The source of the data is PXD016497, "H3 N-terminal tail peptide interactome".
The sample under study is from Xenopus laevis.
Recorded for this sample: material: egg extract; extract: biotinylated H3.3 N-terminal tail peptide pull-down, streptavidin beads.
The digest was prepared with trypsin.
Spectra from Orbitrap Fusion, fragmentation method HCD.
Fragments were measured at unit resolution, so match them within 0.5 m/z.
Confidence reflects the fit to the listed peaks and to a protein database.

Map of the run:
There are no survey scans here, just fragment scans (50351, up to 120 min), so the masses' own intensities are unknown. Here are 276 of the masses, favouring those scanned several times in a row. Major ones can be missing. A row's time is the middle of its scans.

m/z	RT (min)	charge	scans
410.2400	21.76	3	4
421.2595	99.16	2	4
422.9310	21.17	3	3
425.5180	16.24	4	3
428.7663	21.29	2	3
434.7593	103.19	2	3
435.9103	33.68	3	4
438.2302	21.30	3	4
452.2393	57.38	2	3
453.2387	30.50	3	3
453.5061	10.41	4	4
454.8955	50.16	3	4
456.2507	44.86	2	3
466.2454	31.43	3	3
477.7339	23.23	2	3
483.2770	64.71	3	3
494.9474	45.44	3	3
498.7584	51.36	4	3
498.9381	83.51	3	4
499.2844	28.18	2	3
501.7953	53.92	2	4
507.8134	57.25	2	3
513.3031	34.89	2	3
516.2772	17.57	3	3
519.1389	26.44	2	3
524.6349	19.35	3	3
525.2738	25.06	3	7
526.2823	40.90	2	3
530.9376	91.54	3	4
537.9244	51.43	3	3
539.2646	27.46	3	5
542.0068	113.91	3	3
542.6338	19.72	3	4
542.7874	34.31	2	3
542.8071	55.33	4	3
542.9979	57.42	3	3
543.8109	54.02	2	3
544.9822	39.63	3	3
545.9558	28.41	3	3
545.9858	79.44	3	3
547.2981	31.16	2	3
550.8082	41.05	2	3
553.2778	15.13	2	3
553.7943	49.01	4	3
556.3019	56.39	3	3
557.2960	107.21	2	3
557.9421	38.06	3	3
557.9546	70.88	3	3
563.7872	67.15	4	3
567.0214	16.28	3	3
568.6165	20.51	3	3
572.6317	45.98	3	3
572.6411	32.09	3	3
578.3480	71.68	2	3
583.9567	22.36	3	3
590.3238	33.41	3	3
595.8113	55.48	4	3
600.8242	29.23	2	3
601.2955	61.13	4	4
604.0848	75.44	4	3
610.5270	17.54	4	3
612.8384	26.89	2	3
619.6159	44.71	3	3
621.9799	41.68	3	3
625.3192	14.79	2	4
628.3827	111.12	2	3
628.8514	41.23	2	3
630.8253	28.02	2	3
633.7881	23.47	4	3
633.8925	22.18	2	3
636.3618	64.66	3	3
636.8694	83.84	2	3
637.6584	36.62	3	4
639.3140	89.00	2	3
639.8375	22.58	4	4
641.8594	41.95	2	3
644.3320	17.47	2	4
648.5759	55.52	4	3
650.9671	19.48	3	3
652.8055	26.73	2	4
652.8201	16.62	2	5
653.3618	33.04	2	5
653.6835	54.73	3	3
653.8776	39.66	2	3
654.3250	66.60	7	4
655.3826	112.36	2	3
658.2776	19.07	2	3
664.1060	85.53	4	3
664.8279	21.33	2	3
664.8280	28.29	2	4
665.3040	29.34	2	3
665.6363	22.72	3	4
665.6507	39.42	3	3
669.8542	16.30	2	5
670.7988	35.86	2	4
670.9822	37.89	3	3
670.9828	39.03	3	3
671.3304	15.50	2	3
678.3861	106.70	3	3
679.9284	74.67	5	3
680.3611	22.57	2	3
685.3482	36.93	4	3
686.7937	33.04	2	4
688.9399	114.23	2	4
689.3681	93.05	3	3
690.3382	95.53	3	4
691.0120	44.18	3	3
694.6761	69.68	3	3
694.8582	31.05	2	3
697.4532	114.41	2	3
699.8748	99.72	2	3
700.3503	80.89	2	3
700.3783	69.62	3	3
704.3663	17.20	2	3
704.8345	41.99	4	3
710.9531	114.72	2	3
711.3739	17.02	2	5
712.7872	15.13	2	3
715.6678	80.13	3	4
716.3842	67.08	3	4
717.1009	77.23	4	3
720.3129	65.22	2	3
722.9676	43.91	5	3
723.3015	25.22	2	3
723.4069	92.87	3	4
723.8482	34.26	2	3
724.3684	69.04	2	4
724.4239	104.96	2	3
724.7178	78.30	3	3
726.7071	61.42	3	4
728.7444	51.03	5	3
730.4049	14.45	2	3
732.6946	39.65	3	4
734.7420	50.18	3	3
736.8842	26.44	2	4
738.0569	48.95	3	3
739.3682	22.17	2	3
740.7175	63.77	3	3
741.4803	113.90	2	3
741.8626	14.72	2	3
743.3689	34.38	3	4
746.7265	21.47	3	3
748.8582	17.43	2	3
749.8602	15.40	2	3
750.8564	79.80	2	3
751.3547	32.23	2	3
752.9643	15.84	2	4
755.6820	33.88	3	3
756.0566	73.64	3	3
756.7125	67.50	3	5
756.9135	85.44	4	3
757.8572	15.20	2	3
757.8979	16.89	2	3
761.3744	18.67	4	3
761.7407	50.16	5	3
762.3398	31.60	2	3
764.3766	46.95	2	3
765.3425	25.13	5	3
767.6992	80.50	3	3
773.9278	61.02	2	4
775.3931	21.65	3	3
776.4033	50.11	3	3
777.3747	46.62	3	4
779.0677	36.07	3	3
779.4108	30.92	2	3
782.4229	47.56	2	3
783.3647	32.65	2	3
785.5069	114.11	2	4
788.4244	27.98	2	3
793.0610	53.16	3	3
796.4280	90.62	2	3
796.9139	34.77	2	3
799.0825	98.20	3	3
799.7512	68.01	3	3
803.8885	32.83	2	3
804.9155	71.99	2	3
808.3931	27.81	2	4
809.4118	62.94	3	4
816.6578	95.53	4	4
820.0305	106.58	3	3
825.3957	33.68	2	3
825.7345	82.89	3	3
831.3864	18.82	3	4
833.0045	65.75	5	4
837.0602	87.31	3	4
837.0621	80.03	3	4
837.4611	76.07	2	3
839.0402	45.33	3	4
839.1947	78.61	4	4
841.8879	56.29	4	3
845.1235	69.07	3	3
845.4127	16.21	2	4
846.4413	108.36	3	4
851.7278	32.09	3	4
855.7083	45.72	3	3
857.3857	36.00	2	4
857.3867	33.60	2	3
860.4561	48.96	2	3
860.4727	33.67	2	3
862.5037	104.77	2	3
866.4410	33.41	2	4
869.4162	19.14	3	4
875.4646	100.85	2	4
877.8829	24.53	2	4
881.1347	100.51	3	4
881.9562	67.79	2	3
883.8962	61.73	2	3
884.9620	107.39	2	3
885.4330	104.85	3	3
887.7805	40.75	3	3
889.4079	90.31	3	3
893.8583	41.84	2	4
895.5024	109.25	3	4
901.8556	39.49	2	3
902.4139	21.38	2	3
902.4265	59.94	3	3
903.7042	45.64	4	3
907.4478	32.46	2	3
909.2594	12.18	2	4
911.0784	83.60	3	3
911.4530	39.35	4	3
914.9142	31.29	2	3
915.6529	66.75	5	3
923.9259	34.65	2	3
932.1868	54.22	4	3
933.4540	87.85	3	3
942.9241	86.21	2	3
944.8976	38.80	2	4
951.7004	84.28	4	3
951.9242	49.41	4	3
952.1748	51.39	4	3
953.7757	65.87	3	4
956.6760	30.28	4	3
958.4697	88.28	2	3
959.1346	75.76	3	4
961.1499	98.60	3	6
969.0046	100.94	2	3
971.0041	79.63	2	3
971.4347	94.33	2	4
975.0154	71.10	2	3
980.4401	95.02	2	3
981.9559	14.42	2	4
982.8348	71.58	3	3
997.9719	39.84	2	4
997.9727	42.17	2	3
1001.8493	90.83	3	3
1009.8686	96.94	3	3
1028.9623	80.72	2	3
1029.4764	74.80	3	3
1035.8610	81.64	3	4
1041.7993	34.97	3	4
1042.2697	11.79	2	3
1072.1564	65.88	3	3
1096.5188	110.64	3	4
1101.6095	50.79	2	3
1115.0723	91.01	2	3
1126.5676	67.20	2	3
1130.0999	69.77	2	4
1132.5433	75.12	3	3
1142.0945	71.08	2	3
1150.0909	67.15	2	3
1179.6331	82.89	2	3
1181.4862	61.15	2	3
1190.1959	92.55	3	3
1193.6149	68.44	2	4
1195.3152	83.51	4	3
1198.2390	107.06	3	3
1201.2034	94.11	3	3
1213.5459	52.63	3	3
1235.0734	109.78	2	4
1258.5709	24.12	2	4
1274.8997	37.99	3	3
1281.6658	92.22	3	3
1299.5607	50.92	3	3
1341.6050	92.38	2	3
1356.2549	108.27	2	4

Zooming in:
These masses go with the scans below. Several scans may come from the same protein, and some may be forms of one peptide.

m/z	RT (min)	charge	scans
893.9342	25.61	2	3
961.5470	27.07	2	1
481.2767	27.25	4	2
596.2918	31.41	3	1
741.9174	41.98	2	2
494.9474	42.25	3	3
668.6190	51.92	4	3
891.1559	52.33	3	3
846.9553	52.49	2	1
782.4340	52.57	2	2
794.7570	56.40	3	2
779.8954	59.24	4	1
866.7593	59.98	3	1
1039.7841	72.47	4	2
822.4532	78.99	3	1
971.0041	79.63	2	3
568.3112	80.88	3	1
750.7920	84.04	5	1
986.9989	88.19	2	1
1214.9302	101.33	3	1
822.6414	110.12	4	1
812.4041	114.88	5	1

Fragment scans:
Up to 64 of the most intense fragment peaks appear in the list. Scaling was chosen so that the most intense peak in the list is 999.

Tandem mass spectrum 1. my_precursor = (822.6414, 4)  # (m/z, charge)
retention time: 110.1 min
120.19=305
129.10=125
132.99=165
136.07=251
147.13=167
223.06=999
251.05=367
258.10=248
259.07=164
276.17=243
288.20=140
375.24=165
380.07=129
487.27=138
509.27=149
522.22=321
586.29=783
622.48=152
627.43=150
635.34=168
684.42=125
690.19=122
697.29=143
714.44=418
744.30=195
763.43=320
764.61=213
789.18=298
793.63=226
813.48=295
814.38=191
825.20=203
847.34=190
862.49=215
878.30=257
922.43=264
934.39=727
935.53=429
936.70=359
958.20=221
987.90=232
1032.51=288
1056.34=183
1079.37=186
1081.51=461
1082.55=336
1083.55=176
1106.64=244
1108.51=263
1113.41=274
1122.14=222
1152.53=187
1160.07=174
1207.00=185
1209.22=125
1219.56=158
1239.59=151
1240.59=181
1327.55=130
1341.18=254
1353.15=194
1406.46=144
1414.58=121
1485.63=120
Best hit: SYEELEENYTRAYSEALSAFGNGALFVEK
Certainty: 99%
From: Pyruvate carboxylase (LOC108715122, A0A1L8GCZ4)
Explained peaks:
147.13  y1
276.17  y2
375.24  y3
522.22  y4
635.34  y5
763.43  y7
934.39  y9
1081.51  y10
1152.53  y11
1239.59  y12
251.05  b2
380.07  b3
509.27  b4
1414.58  b11
1485.63  b12
1327.55  b24++
129.10  y1-H2O
258.10  y2-H2O
223.06  a2
120.19  immonium F
136.07  immonium Y
935.53  y9 isotope
1082.55  y10 isotope

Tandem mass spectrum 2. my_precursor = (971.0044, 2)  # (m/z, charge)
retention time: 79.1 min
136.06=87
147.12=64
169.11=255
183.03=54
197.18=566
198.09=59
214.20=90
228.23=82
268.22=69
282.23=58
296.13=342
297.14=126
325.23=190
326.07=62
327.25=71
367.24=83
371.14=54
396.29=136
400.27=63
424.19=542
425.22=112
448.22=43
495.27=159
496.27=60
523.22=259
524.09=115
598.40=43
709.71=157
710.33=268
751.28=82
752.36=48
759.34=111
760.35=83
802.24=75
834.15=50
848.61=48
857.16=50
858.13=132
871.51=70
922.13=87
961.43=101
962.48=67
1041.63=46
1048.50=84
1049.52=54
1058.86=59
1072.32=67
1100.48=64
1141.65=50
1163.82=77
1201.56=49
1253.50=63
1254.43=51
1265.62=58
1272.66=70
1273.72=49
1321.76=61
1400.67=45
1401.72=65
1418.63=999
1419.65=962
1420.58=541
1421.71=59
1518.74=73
Best hit: AGVPVVPGTDSPISCLTEAK
Certainty: 99%
From: Pyruvate carboxylase (LOC108715122, A0A1L8GCZ4)
Explained peaks:
147.12  y1
448.22  y4
751.28  y7
961.43  y9
1048.50  y10
1418.63  y14
710.33  y14++
759.34  y15++
228.23  b3
325.23  b4
424.19  b5
523.22  b6
1400.67  y14-H2O
1401.72  y14-NH3
396.29  a5
495.27  a6
425.22  b5 isotope
524.09  b6 isotope
752.36  y7 isotope
1419.65  y14 isotope

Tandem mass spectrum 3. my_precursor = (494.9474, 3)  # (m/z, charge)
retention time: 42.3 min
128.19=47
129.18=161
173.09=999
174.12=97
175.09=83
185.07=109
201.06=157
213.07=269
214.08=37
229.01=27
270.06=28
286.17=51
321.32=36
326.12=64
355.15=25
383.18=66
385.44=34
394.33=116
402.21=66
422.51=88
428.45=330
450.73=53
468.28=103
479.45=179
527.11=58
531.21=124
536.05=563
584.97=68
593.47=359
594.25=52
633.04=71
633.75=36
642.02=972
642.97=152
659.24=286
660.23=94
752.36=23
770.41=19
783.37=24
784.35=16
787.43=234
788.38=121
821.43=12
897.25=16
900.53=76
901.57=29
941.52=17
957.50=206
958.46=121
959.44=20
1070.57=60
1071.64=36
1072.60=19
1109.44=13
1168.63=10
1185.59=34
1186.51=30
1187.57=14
Best hit: SLPDLGLKQENIR
Certainty: 99%
From: Pyruvate carboxylase (LOC108715122, A0A1L8GCZ4)
Explained peaks:
175.09  y1
402.21  y3
531.21  y4
659.24  y5
787.43  y6
394.33  y6++
900.53  y7
450.73  y7++
957.50  y8
479.45  y8++
1070.57  y9
536.05  y9++
1185.59  y10
593.47  y10++
642.02  y11++
428.45  y11+++
201.06  b2
173.09  a2
422.51  y11-H2O+++ or y11-NH3+++
660.23  y5 isotope
788.38  y6 isotope
901.57  y7 isotope
958.46  y8 isotope
1071.64  y9 isotope
1186.51  y10 isotope

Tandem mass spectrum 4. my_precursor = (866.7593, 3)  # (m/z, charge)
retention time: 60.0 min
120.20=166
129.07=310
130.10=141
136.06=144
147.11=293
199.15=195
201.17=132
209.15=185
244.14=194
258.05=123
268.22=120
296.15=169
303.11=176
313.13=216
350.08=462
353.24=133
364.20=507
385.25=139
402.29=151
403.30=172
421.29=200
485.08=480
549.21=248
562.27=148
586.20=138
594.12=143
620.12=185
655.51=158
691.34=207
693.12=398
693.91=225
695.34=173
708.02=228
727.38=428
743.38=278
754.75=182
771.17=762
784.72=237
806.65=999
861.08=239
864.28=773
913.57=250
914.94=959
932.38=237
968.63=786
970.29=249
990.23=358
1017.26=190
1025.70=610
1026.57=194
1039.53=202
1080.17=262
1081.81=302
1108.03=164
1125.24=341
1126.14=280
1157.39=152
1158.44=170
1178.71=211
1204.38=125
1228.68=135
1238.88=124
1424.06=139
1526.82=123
Best hit: SDFAQAC(triox)TDAGVRFIGPSPEVVRK
Certainty: 85%
From: Pyruvate carboxylase (LOC108715122, A0A1L8GCZ4)
Explained peaks:
147.11  y1
303.11  y2
402.29  y3
727.38  y6
364.20  y6++
968.63  y9
1081.81  y10
1228.68  y11
693.12  y12++
806.65  y15++
864.28  y16++
914.94  y17++
990.23  y18++
1025.70  y19++
1125.24  y21++
350.08  b3
421.29  b4
549.21  b5
620.12  b6
129.07  y1-H2O
385.25  y3-NH3
970.29  b9-NH3
771.17  y14++ or b7
861.08  precursor-H2O+++
120.20  immonium F

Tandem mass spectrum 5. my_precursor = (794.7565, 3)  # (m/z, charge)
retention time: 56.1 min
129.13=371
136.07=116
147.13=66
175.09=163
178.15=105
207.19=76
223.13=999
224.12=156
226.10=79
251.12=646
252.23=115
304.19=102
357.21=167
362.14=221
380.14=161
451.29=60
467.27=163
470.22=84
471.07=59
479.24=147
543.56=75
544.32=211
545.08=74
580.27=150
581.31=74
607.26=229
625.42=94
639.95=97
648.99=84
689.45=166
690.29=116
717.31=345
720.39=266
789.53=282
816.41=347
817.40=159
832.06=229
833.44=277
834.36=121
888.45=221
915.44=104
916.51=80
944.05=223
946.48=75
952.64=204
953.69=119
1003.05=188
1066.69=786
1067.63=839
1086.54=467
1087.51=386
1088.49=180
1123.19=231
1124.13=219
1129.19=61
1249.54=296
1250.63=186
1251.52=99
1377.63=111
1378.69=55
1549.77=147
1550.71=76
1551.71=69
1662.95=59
Best hit: HIEVQILGDKYGNVVHLYER
Certainty: 99%
From: Pyruvate carboxylase (LOC108715122, A0A1L8GCZ4)
Explained peaks:
175.09  y1
467.27  y3
580.27  y4
717.31  y5
816.41  y6
915.44  y7
1086.54  y9
1249.54  y10
625.42  y10++
1377.63  y11
689.45  y11++
1549.77  y13
1662.95  y14
832.06  y14++
888.45  y15++
952.64  y16++
1066.69  y18++
1123.19  y19++
251.12  b2
380.14  b3
479.24  b4
607.26  b5
720.39  b6
648.99  b11++
362.14  b3-H2O
639.95  b11-H2O++
223.13  a2
451.29  a4
304.19  y2 or b5++
833.44  b7 or b15++
136.07  immonium Y
581.31  y4 isotope
817.40  y6 isotope
1087.51  y9 isotope
1250.63  y10 isotope
1378.69  y11 isotope
1550.71  y13 isotope

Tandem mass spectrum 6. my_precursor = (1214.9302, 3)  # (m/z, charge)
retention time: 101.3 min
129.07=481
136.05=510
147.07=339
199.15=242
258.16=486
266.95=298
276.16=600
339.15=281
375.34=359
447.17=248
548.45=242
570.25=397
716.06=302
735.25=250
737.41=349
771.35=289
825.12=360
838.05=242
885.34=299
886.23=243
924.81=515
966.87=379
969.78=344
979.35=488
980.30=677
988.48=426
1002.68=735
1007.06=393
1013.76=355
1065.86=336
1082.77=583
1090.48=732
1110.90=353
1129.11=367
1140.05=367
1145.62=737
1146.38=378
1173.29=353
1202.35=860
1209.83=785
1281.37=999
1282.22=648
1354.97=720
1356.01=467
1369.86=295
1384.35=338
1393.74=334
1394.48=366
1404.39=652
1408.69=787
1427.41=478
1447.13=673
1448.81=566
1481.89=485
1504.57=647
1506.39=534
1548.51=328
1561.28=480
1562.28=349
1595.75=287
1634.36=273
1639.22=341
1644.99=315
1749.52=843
Best hit: VVRSYEELEENYTRAYSEALSAFGNGALFVEK at M+1
Certainty: 20%
Lower-ranked matches: VVRSYEELEEN(deam)YTRAYSEALSAFGNGALFVEK, 15%; VVRSYEELEENYTRAYSEALSAFGN(deam)GALFVEK, 5%
From: Pyruvate carboxylase (LOC108715122, A0A1L8GCZ4), if the peptide is right
Explained peaks under the best match:
147.07  y1
276.16  y2
375.34  y3
1065.86  y20++
199.15  b2
885.34  b14++
1145.62  b19++
1202.35  b20++
1281.37  b22++
1354.97  b23++
1504.57  b27++
1634.36  b29++
129.07  y1-H2O
1595.75  b13-NH3
136.05  immonium Y

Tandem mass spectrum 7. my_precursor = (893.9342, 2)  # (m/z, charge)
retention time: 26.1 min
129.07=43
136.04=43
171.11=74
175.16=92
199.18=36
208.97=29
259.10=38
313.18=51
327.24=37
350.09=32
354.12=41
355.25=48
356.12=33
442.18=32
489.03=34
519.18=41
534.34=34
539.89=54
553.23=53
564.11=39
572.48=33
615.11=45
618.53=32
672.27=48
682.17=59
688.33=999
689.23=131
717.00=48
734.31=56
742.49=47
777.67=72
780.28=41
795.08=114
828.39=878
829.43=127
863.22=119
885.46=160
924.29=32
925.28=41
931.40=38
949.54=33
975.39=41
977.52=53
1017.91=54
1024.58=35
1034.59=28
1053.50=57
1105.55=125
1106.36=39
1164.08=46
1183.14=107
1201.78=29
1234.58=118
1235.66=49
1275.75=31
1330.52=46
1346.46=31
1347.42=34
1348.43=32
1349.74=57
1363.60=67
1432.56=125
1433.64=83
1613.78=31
Best hit: VVRSYEELEENYTR
Certainty: 99%
From: Pyruvate carboxylase (LOC108715122, A0A1L8GCZ4)
Explained peaks:
175.16  y1
553.23  y4
682.17  y5
1053.50  y8
1432.56  y11
717.00  y11++
795.08  y12++
199.18  b2
355.25  b3
442.18  b4
734.31  b6
863.22  b7
1105.55  b9
1234.58  b10
259.10  y2-NH3
1330.52  b11-H2O
171.11  a2
327.24  a3
136.04  immonium Y
1106.36  b9 isotope
1235.66  b10 isotope
1433.64  y11 isotope

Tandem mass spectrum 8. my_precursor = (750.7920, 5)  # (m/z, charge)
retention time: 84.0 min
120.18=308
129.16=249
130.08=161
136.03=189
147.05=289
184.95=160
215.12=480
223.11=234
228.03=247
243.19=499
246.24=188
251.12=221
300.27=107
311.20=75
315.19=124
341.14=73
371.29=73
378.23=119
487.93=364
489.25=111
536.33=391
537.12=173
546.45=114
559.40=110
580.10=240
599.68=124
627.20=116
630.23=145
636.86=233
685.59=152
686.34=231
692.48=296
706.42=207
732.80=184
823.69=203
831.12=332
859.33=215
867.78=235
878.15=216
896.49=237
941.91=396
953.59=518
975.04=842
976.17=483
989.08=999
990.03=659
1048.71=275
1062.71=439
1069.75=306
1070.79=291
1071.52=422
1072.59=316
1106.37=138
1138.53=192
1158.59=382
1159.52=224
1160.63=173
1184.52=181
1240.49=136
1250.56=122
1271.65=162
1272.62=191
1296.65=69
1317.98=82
Best hit: IEVFRSGEGMGIRLDSASAFQGAVISPHYDSLLVK
Certainty: 99%
From: Pyruvate carboxylase (LOC108715122, A0A1L8GCZ4)
Explained peaks:
147.05  y1
246.24  y2
559.40  y5
1071.52  y9
536.33  y9++
1158.59  y10
1271.65  y11
243.19  b2
489.25  b4
1106.37  b10
831.12  b15++
953.59  b18++
989.08  b19++
1062.71  b20++
1240.49  b24++
1296.65  b25++
341.14  y3-H2O
215.12  a2
120.18  immonium F
136.03  immonium Y
1072.59  y9 isotope

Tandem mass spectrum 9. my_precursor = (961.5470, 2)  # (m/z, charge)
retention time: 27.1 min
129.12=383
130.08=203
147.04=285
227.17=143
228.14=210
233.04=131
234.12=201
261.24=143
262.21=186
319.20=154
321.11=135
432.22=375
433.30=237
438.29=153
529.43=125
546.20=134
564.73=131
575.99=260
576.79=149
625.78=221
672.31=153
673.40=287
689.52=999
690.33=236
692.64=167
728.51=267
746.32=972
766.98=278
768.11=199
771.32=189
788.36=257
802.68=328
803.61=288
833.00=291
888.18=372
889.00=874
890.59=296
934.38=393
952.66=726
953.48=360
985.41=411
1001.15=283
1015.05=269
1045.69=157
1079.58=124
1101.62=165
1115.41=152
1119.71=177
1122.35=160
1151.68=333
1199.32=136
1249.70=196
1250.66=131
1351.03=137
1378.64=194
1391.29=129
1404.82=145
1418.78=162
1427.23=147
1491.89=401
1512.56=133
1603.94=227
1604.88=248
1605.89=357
Best hit: FIEKPRHIEVQILGDK
Certainty: 99%
From: Pyruvate carboxylase (LOC108715122, A0A1L8GCZ4)
Explained peaks:
147.04  y1
262.21  y2
319.20  y3
432.22  y4
673.40  y6
1151.68  y10
1404.82  y12
766.98  y13++
888.18  y15++
261.24  b2
771.32  b6
575.99  b9++
1249.70  b10
689.52  b11++
1603.94  b13
802.68  b13++
129.12  y1-H2O
890.59  b7-H2O
233.04  a2
952.66  precursor-H2O++
1250.66  b10 isotope
1604.88  b13 isotope

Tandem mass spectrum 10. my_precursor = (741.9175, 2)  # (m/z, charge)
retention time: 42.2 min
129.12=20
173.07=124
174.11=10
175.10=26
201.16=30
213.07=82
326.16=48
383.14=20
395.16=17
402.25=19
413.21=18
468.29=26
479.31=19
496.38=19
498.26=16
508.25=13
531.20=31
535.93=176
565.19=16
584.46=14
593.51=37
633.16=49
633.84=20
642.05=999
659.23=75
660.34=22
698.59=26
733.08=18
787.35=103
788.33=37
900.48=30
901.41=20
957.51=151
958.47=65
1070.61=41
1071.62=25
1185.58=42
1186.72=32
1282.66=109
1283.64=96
The same neutral mass as scan 3, at another charge and at about the same time. Shared peaks include that scan's y6, y7, y8, y9, y9++, y10, y10++ and y11++.
Best hit: SLPDLGLKQENIR
Certainty: 99%
From: Pyruvate carboxylase (LOC108715122, A0A1L8GCZ4)
Explained peaks:
175.10  y1
402.25  y3
531.20  y4
659.23  y5
787.35  y6
900.48  y7
957.51  y8
1070.61  y9
535.93  y9++
1185.58  y10
593.51  y10++
1282.66  y11
642.05  y11++
698.59  y12++
201.16  b2
395.16  b4-H2O
508.25  b5-H2O
173.07  a2
660.34  y5 isotope
788.33  y6 isotope
901.41  y7 isotope
958.47  y8 isotope
1071.62  y9 isotope
1186.72  y10 isotope
1283.64  y11 isotope

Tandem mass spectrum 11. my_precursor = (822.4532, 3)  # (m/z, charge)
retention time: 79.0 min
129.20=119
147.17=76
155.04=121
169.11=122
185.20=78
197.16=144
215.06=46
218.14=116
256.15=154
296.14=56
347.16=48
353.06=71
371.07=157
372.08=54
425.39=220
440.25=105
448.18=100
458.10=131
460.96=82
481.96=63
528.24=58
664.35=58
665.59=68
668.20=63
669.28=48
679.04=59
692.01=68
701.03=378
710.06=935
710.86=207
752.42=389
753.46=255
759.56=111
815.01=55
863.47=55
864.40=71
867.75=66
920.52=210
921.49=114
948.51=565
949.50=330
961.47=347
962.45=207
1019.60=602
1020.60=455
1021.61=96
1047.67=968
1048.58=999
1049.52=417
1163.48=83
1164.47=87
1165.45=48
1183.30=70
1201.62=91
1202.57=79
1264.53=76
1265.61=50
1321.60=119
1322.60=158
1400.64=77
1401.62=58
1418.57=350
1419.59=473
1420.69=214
Relative to scan 2, the neutral mass is about 524.34 Da heavier. The peaks in common include that scan's y1, y4, y9, y10, y14, y14++ and y15++. Moved by the same mass: scan 2's b3 to 752.42 (b8 here), b5 to 948.51 (b10 here), b6 to 1047.67 (b11 here).
Best hit: AIAIRAGVPVVPGTDSPISCLTEAK
Certainty: 99%
From: Pyruvate carboxylase (LOC108715122, A0A1L8GCZ4)
Explained peaks:
147.17  y1
218.14  y2
347.16  y3
448.18  y4
664.35  y6
864.40  y8
961.47  y9
1048.58  y10
1163.48  y11
1264.53  y12
1321.60  y13
1418.57  y14
710.06  y14++
759.56  y15++
256.15  b3
752.42  b8
425.39  b9++
948.51  b10
1047.67  b11
1201.62  b13
1400.64  y14-H2O
920.52  a10
1019.60  a11
949.50  b10 isotope
962.45  y9 isotope
1049.52  y10 isotope
1202.57  b13 isotope
1265.61  y12 isotope

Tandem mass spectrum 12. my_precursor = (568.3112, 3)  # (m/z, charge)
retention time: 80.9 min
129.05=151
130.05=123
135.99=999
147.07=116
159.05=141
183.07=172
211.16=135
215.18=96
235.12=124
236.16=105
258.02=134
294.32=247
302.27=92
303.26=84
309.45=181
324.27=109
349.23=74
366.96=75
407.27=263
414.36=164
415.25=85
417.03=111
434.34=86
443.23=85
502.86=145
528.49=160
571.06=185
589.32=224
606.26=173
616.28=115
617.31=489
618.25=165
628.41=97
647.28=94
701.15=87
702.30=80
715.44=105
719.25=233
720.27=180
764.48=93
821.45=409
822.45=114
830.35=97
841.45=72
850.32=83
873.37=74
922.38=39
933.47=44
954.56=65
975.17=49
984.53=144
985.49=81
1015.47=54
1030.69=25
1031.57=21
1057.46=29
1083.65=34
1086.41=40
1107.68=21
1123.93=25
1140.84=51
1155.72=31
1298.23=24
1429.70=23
Best hit: KEFSNIYGFPIIFK
Certainty: 99%
From: Pyruvate carboxylase (LOC108715122, A0A1L8GCZ4)
Explained peaks:
147.07  y1
407.27  y3
617.31  y5
309.45  y5++
764.48  y6
821.45  y7
984.53  y8
258.02  b2
606.26  b5
719.25  b6
1086.41  b9
129.05  y1-H2O
589.32  b5-NH3
922.38  b8-NH3
135.99  immonium Y
618.25  y5 isotope
822.45  y7 isotope
985.49  y8 isotope

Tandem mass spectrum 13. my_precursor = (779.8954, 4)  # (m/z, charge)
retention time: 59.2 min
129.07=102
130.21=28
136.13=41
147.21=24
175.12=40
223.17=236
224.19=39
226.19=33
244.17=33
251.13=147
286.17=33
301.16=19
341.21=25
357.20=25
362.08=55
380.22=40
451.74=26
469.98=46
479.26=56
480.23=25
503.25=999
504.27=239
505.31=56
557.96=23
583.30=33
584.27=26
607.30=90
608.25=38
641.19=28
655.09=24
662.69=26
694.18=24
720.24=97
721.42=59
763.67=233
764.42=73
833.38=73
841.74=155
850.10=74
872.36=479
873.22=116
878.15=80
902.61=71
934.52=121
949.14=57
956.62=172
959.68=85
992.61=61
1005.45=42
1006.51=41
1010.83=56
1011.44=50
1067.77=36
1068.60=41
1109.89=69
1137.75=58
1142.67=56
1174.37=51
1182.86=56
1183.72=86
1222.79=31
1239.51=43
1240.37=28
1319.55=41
Best hit: HIEVQILGDKYGNVVHLYERDC(diox)SIQR
Certainty: 35%
From: Pyruvate carboxylase (LOC108715122, A0A1L8GCZ4), if the peptide is right
Explained peaks:
175.12  y1
503.25  y4
992.61  y16++
1142.67  y19++
1319.55  y22++
251.13  b2
380.22  b3
479.26  b4
607.30  b5
720.24  b6
1005.45  b9
286.17  y2-NH3
362.08  b3-H2O
223.17  a2
872.36  b22+++ or b8-H2O
136.13  immonium Y
504.27  y4 isotope
608.25  b5 isotope
721.42  b6 isotope

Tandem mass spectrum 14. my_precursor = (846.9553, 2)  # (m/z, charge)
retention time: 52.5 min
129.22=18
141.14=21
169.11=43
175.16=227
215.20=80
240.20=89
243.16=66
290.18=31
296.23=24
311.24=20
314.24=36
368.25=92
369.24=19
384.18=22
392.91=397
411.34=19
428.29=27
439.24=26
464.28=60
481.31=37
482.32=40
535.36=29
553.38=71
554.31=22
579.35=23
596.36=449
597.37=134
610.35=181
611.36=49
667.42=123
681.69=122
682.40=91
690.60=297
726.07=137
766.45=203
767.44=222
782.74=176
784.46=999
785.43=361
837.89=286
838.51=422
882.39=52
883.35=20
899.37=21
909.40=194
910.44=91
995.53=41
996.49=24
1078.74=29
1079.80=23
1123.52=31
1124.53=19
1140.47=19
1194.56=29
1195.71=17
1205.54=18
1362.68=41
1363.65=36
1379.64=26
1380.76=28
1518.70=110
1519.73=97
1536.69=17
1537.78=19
Best hit: EIAPAAQLDPQLRDR
Certainty: 99%
From: Pyruvate carboxylase (LOC108715122, A0A1L8GCZ4)
Explained peaks:
175.16  y1
290.18  y2
784.46  y6
899.37  y7
1379.64  y12
690.60  y12++
726.07  y13++
782.74  y14++
243.16  b2
314.24  b3
411.34  b4
482.32  b5
553.38  b6
909.40  b9
1518.70  b14
428.29  y3-H2O
767.44  y6-NH3
882.39  y7-NH3
995.53  y8-NH3
1123.52  y9-NH3
1194.56  y10-NH3
1362.68  y12-NH3
296.23  b3-H2O
464.28  b5-H2O
535.36  b6-H2O
215.20  a2
681.69  y12-H2O++ or b7
766.45  y6-H2O or a8
837.89  precursor-H2O++
554.31  b6 isotope
785.43  y6 isotope
883.35  y7-NH3 isotope
910.44  b9 isotope
996.49  y8-NH3 isotope
1124.53  y9-NH3 isotope
1195.71  y10-NH3 isotope
1363.65  y12-NH3 isotope
1380.76  y12 isotope
1519.73  b14 isotope

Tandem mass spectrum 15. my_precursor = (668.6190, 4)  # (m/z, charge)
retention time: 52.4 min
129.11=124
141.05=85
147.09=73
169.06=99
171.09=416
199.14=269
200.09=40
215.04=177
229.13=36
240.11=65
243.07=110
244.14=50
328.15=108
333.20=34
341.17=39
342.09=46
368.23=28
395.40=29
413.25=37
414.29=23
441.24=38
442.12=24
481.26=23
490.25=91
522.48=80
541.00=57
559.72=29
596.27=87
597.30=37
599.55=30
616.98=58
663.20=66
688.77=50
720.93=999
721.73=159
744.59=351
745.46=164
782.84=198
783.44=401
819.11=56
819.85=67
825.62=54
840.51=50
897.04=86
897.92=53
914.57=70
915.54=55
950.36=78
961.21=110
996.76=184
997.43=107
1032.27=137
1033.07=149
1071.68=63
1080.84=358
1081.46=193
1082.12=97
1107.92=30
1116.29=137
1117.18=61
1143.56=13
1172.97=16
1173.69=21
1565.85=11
Best hit: VVEIAPAAQLDPQLRDRLTHDSVK
Certainty: 99%
From: Pyruvate carboxylase (LOC108715122, A0A1L8GCZ4)
Explained peaks:
147.09  y1
333.20  y3
490.25  y12+++
782.84  y13++
522.48  y13+++
840.51  y14++
897.04  y15++
961.21  y16++
996.76  y17++
1032.27  y18++
1080.84  y19++
720.93  y19+++
1116.29  y20++
744.59  y20+++
199.14  b2
328.15  b3
441.24  b4
129.11  y1-H2O
229.13  y2-NH3
1071.68  y19-H2O++
171.09  a2
413.25  a4

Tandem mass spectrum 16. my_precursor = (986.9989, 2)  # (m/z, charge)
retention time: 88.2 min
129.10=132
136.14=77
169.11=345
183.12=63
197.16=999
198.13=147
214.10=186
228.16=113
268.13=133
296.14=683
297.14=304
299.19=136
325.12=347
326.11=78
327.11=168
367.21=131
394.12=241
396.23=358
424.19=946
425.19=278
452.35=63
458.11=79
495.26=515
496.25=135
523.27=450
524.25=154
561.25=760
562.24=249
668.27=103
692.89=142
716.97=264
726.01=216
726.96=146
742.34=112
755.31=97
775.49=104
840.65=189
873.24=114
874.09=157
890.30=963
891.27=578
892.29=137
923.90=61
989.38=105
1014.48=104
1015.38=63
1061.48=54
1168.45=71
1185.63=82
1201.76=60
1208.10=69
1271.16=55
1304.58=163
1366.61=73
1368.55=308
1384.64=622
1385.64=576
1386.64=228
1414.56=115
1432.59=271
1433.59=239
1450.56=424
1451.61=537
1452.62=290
Best hit: AGVPVVPGTDSPISC(diox)LTEAK
Certainty: 35%
From: Pyruvate carboxylase (LOC108715122, A0A1L8GCZ4), if the peptide is right
Explained peaks:
561.25  y5
1450.56  y14
726.01  y14++
775.49  y15++
228.16  b3
325.12  b4
424.19  b5
523.27  b6
668.27  y13-H2O++
1432.59  y14-H2O
716.97  y14-H2O++
396.23  a5
495.26  a6
129.10  b2 or y1-H2O
425.19  b5 isotope
524.25  b6 isotope
562.24  y5 isotope

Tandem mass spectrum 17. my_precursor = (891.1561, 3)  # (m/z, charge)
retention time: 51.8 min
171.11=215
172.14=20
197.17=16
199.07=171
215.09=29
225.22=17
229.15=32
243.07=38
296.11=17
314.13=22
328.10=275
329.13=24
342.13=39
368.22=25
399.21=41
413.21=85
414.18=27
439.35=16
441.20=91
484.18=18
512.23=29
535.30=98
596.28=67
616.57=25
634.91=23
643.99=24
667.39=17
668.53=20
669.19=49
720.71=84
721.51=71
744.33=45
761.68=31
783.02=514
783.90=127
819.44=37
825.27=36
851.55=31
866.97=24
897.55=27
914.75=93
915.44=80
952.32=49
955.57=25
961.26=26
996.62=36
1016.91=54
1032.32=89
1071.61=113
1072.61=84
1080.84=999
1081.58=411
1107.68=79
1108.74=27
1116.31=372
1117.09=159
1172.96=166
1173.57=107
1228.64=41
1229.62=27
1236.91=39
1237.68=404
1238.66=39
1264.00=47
The same neutral mass as scan 15, at another charge. Shared peaks include scan 15's b4, y13++, y16++, y17++, y18++, y19++, y19+++ and y20++.
Best hit: VVEIAPAAQLDPQLRDRLTHDSVK
Certainty: 90%
From: Pyruvate carboxylase (LOC108715122, A0A1L8GCZ4)
Explained peaks:
955.57  y8
783.02  y13++
961.26  y16++
996.62  y17++
1032.32  y18++
1080.84  y19++
720.71  y19+++
1116.31  y20++
1172.96  y21++
199.07  b2
328.10  b3
441.20  b4
512.23  b5
229.15  y2-NH3
669.19  y6-NH3
1071.61  y19-H2O++
171.11  a2
413.21  a4

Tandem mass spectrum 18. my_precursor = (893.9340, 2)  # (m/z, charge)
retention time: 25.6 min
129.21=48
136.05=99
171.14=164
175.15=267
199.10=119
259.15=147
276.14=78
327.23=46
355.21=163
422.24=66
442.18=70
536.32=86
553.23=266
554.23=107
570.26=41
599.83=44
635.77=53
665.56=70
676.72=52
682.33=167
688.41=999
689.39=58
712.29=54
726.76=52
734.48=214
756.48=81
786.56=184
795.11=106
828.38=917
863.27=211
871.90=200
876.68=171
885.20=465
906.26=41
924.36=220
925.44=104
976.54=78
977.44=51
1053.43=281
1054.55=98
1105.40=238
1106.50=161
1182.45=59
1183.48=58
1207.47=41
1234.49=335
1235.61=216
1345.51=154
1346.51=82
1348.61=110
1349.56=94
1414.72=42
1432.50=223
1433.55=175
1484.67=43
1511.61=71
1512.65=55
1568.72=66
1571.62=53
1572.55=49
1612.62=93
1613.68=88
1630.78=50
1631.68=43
Same precursor as scan 7. The peaks in common include that scan's b9, b10, y1, y4, y5, y8, y11 and y12++.
Best hit: VVRSYEELEENYTR
Certainty: 99%
From: Pyruvate carboxylase (LOC108715122, A0A1L8GCZ4)
Explained peaks:
175.15  y1
276.14  y2
553.23  y4
682.33  y5
924.36  y7
1053.43  y8
1182.45  y9
1345.51  y10
1432.50  y11
795.11  y12++
199.10  b2
355.21  b3
442.18  b4
734.48  b6
863.27  b7
976.54  b8
1105.40  b9
1234.49  b10
1348.61  b11
1511.61  b12
756.48  b12++
1612.62  b13
259.15  y2-NH3
422.24  y3-NH3
906.26  y7-H2O
1571.62  y12-NH3
171.14  a2
327.23  a3
885.20  precursor-H2O++
136.05  immonium Y
554.23  y4 isotope
925.44  y7 isotope
977.44  b8 isotope
1054.55  y8 isotope
1106.50  b9 isotope
1235.61  b10 isotope
1346.51  y10 isotope
1349.56  b11 isotope
1433.55  y11 isotope
1512.65  b12 isotope
1572.55  y12-NH3 isotope
1613.68  b13 isotope

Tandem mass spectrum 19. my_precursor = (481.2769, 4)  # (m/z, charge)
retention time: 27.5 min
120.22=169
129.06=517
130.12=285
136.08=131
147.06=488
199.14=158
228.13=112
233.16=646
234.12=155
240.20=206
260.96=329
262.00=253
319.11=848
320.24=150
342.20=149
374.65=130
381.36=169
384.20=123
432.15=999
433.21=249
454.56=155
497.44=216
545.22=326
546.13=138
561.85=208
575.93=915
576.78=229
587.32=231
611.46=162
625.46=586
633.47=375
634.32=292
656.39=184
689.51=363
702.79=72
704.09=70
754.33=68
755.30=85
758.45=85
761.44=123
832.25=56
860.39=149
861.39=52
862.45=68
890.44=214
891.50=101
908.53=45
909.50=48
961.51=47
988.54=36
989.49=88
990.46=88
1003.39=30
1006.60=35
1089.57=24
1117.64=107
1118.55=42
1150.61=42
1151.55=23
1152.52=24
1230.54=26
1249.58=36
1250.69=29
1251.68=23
The same neutral mass as scan 9, in a different charge state and at about the same time. Recurring here: scan 9's b2, b9++, b10, b11++, y1, y3 and y4.
Best hit: FIEKPRHIEVQILGDK
Certainty: 99%
From: Pyruvate carboxylase (LOC108715122, A0A1L8GCZ4)
Explained peaks:
147.06  y1
319.11  y3
432.15  y4
545.22  y5
702.79  y12++
260.96  b2
908.53  b7
1150.61  b9
575.93  b9++
1249.58  b10
625.46  b10++
689.51  b11++
129.06  y1-H2O
755.30  y7-NH3
890.44  b7-H2O
233.16  a2
433.21  y4 isotope
546.13  y5 isotope
891.50  b7-H2O isotope
1250.69  b10 isotope

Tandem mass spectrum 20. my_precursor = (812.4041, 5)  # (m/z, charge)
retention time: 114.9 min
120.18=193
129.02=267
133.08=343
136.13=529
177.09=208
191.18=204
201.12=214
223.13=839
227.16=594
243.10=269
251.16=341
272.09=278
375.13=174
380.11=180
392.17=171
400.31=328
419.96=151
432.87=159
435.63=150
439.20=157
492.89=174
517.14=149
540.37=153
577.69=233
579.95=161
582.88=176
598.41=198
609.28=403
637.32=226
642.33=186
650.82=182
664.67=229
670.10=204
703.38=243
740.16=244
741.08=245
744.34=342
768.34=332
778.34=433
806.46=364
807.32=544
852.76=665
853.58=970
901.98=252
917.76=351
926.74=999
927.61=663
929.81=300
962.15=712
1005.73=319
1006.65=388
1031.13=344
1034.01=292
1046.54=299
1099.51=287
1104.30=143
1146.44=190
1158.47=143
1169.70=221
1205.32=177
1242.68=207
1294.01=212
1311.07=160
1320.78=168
Against scan 1, this peptide measures about 770.45 Da heavier. Shared peaks include that scan's b2 and b3. Moved by the same mass: that scan's y1 to 917.76 (y7 here), y2 to 1046.54 (y8 here).
Best hit: SYEELEENYTRAYSEALSAFGNGALFVEKFIEKPR
Certainty: 90%
From: Pyruvate carboxylase (LOC108715122, A0A1L8GCZ4)
Explained peaks:
272.09  y2
400.31  y3
642.33  y5
917.76  y7
1046.54  y8
926.74  y16++
962.15  y17++
1005.73  y18++
1146.44  y30+++
251.16  b2
380.11  b3
1104.30  b19++
223.13  a2
120.18  immonium F
136.13  immonium Y

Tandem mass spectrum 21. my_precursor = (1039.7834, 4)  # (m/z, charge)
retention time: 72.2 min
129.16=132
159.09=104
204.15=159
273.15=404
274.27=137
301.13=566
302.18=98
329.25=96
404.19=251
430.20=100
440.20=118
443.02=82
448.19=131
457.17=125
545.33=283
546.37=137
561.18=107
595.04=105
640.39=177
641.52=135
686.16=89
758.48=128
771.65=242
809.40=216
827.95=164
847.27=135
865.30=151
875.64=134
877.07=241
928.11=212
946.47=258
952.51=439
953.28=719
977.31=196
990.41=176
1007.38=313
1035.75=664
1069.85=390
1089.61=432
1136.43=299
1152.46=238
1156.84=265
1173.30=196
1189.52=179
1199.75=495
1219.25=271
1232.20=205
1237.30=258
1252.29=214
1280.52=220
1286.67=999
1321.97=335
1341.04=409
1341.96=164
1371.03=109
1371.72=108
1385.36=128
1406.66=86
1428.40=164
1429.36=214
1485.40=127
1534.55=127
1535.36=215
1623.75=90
Best hit: HYFIEVNSRLQVEHTVTEEITDVDLVHAQIHVAEGK
Certainty: 99%
From: Pyruvate carboxylase (LOC108715122, A0A1L8GCZ4)
Explained peaks:
204.15  y2
404.19  y4
640.39  y6
952.51  y9
1089.61  y10
545.33  y10++
595.04  y11++
758.48  y14++
1152.46  y21++
1385.36  y25++
1199.75  y32+++
1237.30  y33+++
301.13  b2
448.19  b3
561.18  b4
990.41  b8
877.07  b14++
977.31  b16++
1156.84  b19++
771.65  b19+++
809.40  b20+++
1371.03  b23++
1428.40  b24++
1534.55  b26++
1173.30  b30+++
129.16  y1-H2O
430.20  b3-H2O
273.15  a2

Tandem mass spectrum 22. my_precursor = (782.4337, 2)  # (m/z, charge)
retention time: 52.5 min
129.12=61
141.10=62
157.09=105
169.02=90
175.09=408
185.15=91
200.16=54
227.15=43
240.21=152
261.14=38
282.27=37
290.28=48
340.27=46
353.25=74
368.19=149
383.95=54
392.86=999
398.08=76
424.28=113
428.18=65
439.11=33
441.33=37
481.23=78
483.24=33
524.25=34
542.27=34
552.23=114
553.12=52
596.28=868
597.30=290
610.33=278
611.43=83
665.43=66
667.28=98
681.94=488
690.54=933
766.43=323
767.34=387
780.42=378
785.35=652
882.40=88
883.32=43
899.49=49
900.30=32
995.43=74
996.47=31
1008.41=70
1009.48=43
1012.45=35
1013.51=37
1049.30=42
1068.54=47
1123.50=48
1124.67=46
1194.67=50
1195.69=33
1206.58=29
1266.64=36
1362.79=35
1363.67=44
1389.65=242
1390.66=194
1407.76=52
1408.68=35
Compared with scan 14, the neutral mass is about 129.04 Da lighter. Shared peaks include scan 14's y1, y2, y7 and y12++. Shifted by that mass: that scan's b3 to 185.15 (b2 here), b4 to 282.27 (b3 here), b5 to 353.25 (b4 here), b6 to 424.28 (b5 here), b9 to 780.42 (b8 here).
Best hit: IAPAAQLDPQLRDR
Certainty: 99%
From: Pyruvate carboxylase (LOC108715122, A0A1L8GCZ4)
Explained peaks:
175.09  y1
290.28  y2
899.49  y7
1012.45  y8
690.54  y12++
185.15  b2
282.27  b3
353.25  b4
424.28  b5
552.23  b6
665.43  b7
780.42  b8
1389.65  b13
428.18  y3-H2O
542.27  y4-NH3
766.43  y6-H2O
882.40  y7-NH3
995.43  y8-NH3
1123.50  y9-NH3
1194.67  y10-NH3
1362.79  y12-NH3
524.25  a6
157.09  a2 or y1-H2O
553.12  b6 isotope
883.32  y7-NH3 isotope
900.30  y7 isotope
996.47  y8-NH3 isotope
1195.69  y10-NH3 isotope
1390.66  b13 isotope

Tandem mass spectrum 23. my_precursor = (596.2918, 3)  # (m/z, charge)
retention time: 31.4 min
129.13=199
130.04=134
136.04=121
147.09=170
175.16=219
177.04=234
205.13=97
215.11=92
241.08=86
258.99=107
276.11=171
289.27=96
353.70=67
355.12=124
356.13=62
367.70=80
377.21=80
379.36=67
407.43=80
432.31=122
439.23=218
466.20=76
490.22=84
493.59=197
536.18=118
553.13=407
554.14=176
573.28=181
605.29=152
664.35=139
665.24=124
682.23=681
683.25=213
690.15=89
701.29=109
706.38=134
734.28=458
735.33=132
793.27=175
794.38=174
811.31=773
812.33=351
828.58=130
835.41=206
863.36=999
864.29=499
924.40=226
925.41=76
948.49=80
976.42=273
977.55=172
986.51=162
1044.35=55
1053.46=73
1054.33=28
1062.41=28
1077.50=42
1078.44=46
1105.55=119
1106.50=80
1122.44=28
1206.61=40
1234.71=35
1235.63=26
Same neutral mass as scan 18, at another charge, but 6 min later. Recurring here: scan 18's b9, b10, y1, y2, y4, y5, y7 and y8.
Best hit: VVRSYEELEENYTR
Certainty: 99%
From: Pyruvate carboxylase (LOC108715122, A0A1L8GCZ4)
Explained peaks:
175.16  y1
276.11  y2
439.23  y3
553.13  y4
682.23  y5
811.31  y6
924.40  y7
1053.46  y8
355.12  b3
605.29  b5
734.28  b6
367.70  b6++
863.36  b7
432.31  b7++
976.42  b8
1105.55  b9
1234.71  b10
258.99  y2-NH3
536.18  y4-NH3
793.27  y6-H2O
706.38  a6
664.35  y10-H2O++ or y5-H2O
835.41  y13-H2O++ or a7
136.04  immonium Y
554.14  y4 isotope
683.25  y5 isotope
735.33  b6 isotope
812.33  y6 isotope
864.29  b7 isotope
925.41  y7 isotope
977.55  b8 isotope
1054.33  y8 isotope
1106.50  b9 isotope
1235.63  b10 isotope

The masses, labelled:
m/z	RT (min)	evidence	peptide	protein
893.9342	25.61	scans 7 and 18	VVRSYEELEENYTR	Pyruvate carboxylase (A0A1L8GCZ4)
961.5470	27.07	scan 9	FIEKPRHIEVQILGDK	Pyruvate carboxylase (A0A1L8GCZ4)
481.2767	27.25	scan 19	FIEKPRHIEVQILGDK	Pyruvate carboxylase (A0A1L8GCZ4)
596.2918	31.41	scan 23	VVRSYEELEENYTR	Pyruvate carboxylase (A0A1L8GCZ4)
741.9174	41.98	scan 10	SLPDLGLKQENIR	Pyruvate carboxylase (A0A1L8GCZ4)
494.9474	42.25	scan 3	SLPDLGLKQENIR	Pyruvate carboxylase (A0A1L8GCZ4)
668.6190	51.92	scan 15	VVEIAPAAQLDPQLRDRLTHDSVK	Pyruvate carboxylase (A0A1L8GCZ4)
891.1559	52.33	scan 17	VVEIAPAAQLDPQLRDRLTHDSVK	Pyruvate carboxylase (A0A1L8GCZ4)
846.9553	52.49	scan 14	EIAPAAQLDPQLRDR	Pyruvate carboxylase (A0A1L8GCZ4)
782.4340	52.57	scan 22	IAPAAQLDPQLRDR	Pyruvate carboxylase (A0A1L8GCZ4)
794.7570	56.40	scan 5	HIEVQILGDKYGNVVHLYER	Pyruvate carboxylase (A0A1L8GCZ4)
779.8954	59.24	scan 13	HIEVQILGDKYGNVVHLYERDC(diox)SIQR (only a guess)	Pyruvate carboxylase (A0A1L8GCZ4), if the peptide is right
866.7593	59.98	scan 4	SDFAQAC(triox)TDAGVRFIGPSPEVVRK	Pyruvate carboxylase (A0A1L8GCZ4)
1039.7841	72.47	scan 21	HYFIEVNSRLQVEHTVTEEITDVDLVHAQIHVAEGK	Pyruvate carboxylase (A0A1L8GCZ4)
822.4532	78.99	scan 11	AIAIRAGVPVVPGTDSPISCLTEAK	Pyruvate carboxylase (A0A1L8GCZ4)
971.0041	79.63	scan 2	AGVPVVPGTDSPISCLTEAK	Pyruvate carboxylase (A0A1L8GCZ4)
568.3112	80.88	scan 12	KEFSNIYGFPIIFK	Pyruvate carboxylase (A0A1L8GCZ4)
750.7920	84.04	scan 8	IEVFRSGEGMGIRLDSASAFQGAVISPHYDSLLVK	Pyruvate carboxylase (A0A1L8GCZ4)
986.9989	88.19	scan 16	AGVPVVPGTDSPISC(diox)LTEAK (only a guess)	Pyruvate carboxylase (A0A1L8GCZ4), if the peptide is right
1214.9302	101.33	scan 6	VVRSYEELEENYTRAYSEALSAFGNGALFVEK at M+1 (only a guess)	Pyruvate carboxylase (A0A1L8GCZ4), if the peptide is right
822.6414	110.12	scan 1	SYEELEENYTRAYSEALSAFGNGALFVEK	Pyruvate carboxylase (A0A1L8GCZ4)
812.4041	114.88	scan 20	SYEELEENYTRAYSEALSAFGNGALFVEKFIEKPR	Pyruvate carboxylase (A0A1L8GCZ4)

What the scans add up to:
- Scans 1, 2, 3, 4, 5, 7, 8, 9, 10, 11, 12, 14, 15, 17, 18, 19, 20, 21, 22 and 23: 15 peptides of Pyruvate carboxylase (LOC108715122, A0A1L8GCZ4). These scans cover residues 125-148, 157-194, 206-263, 274-297, 320-368 and 394-428 of its 1177 residues. Scans 6, 13 and 16 may belong here too.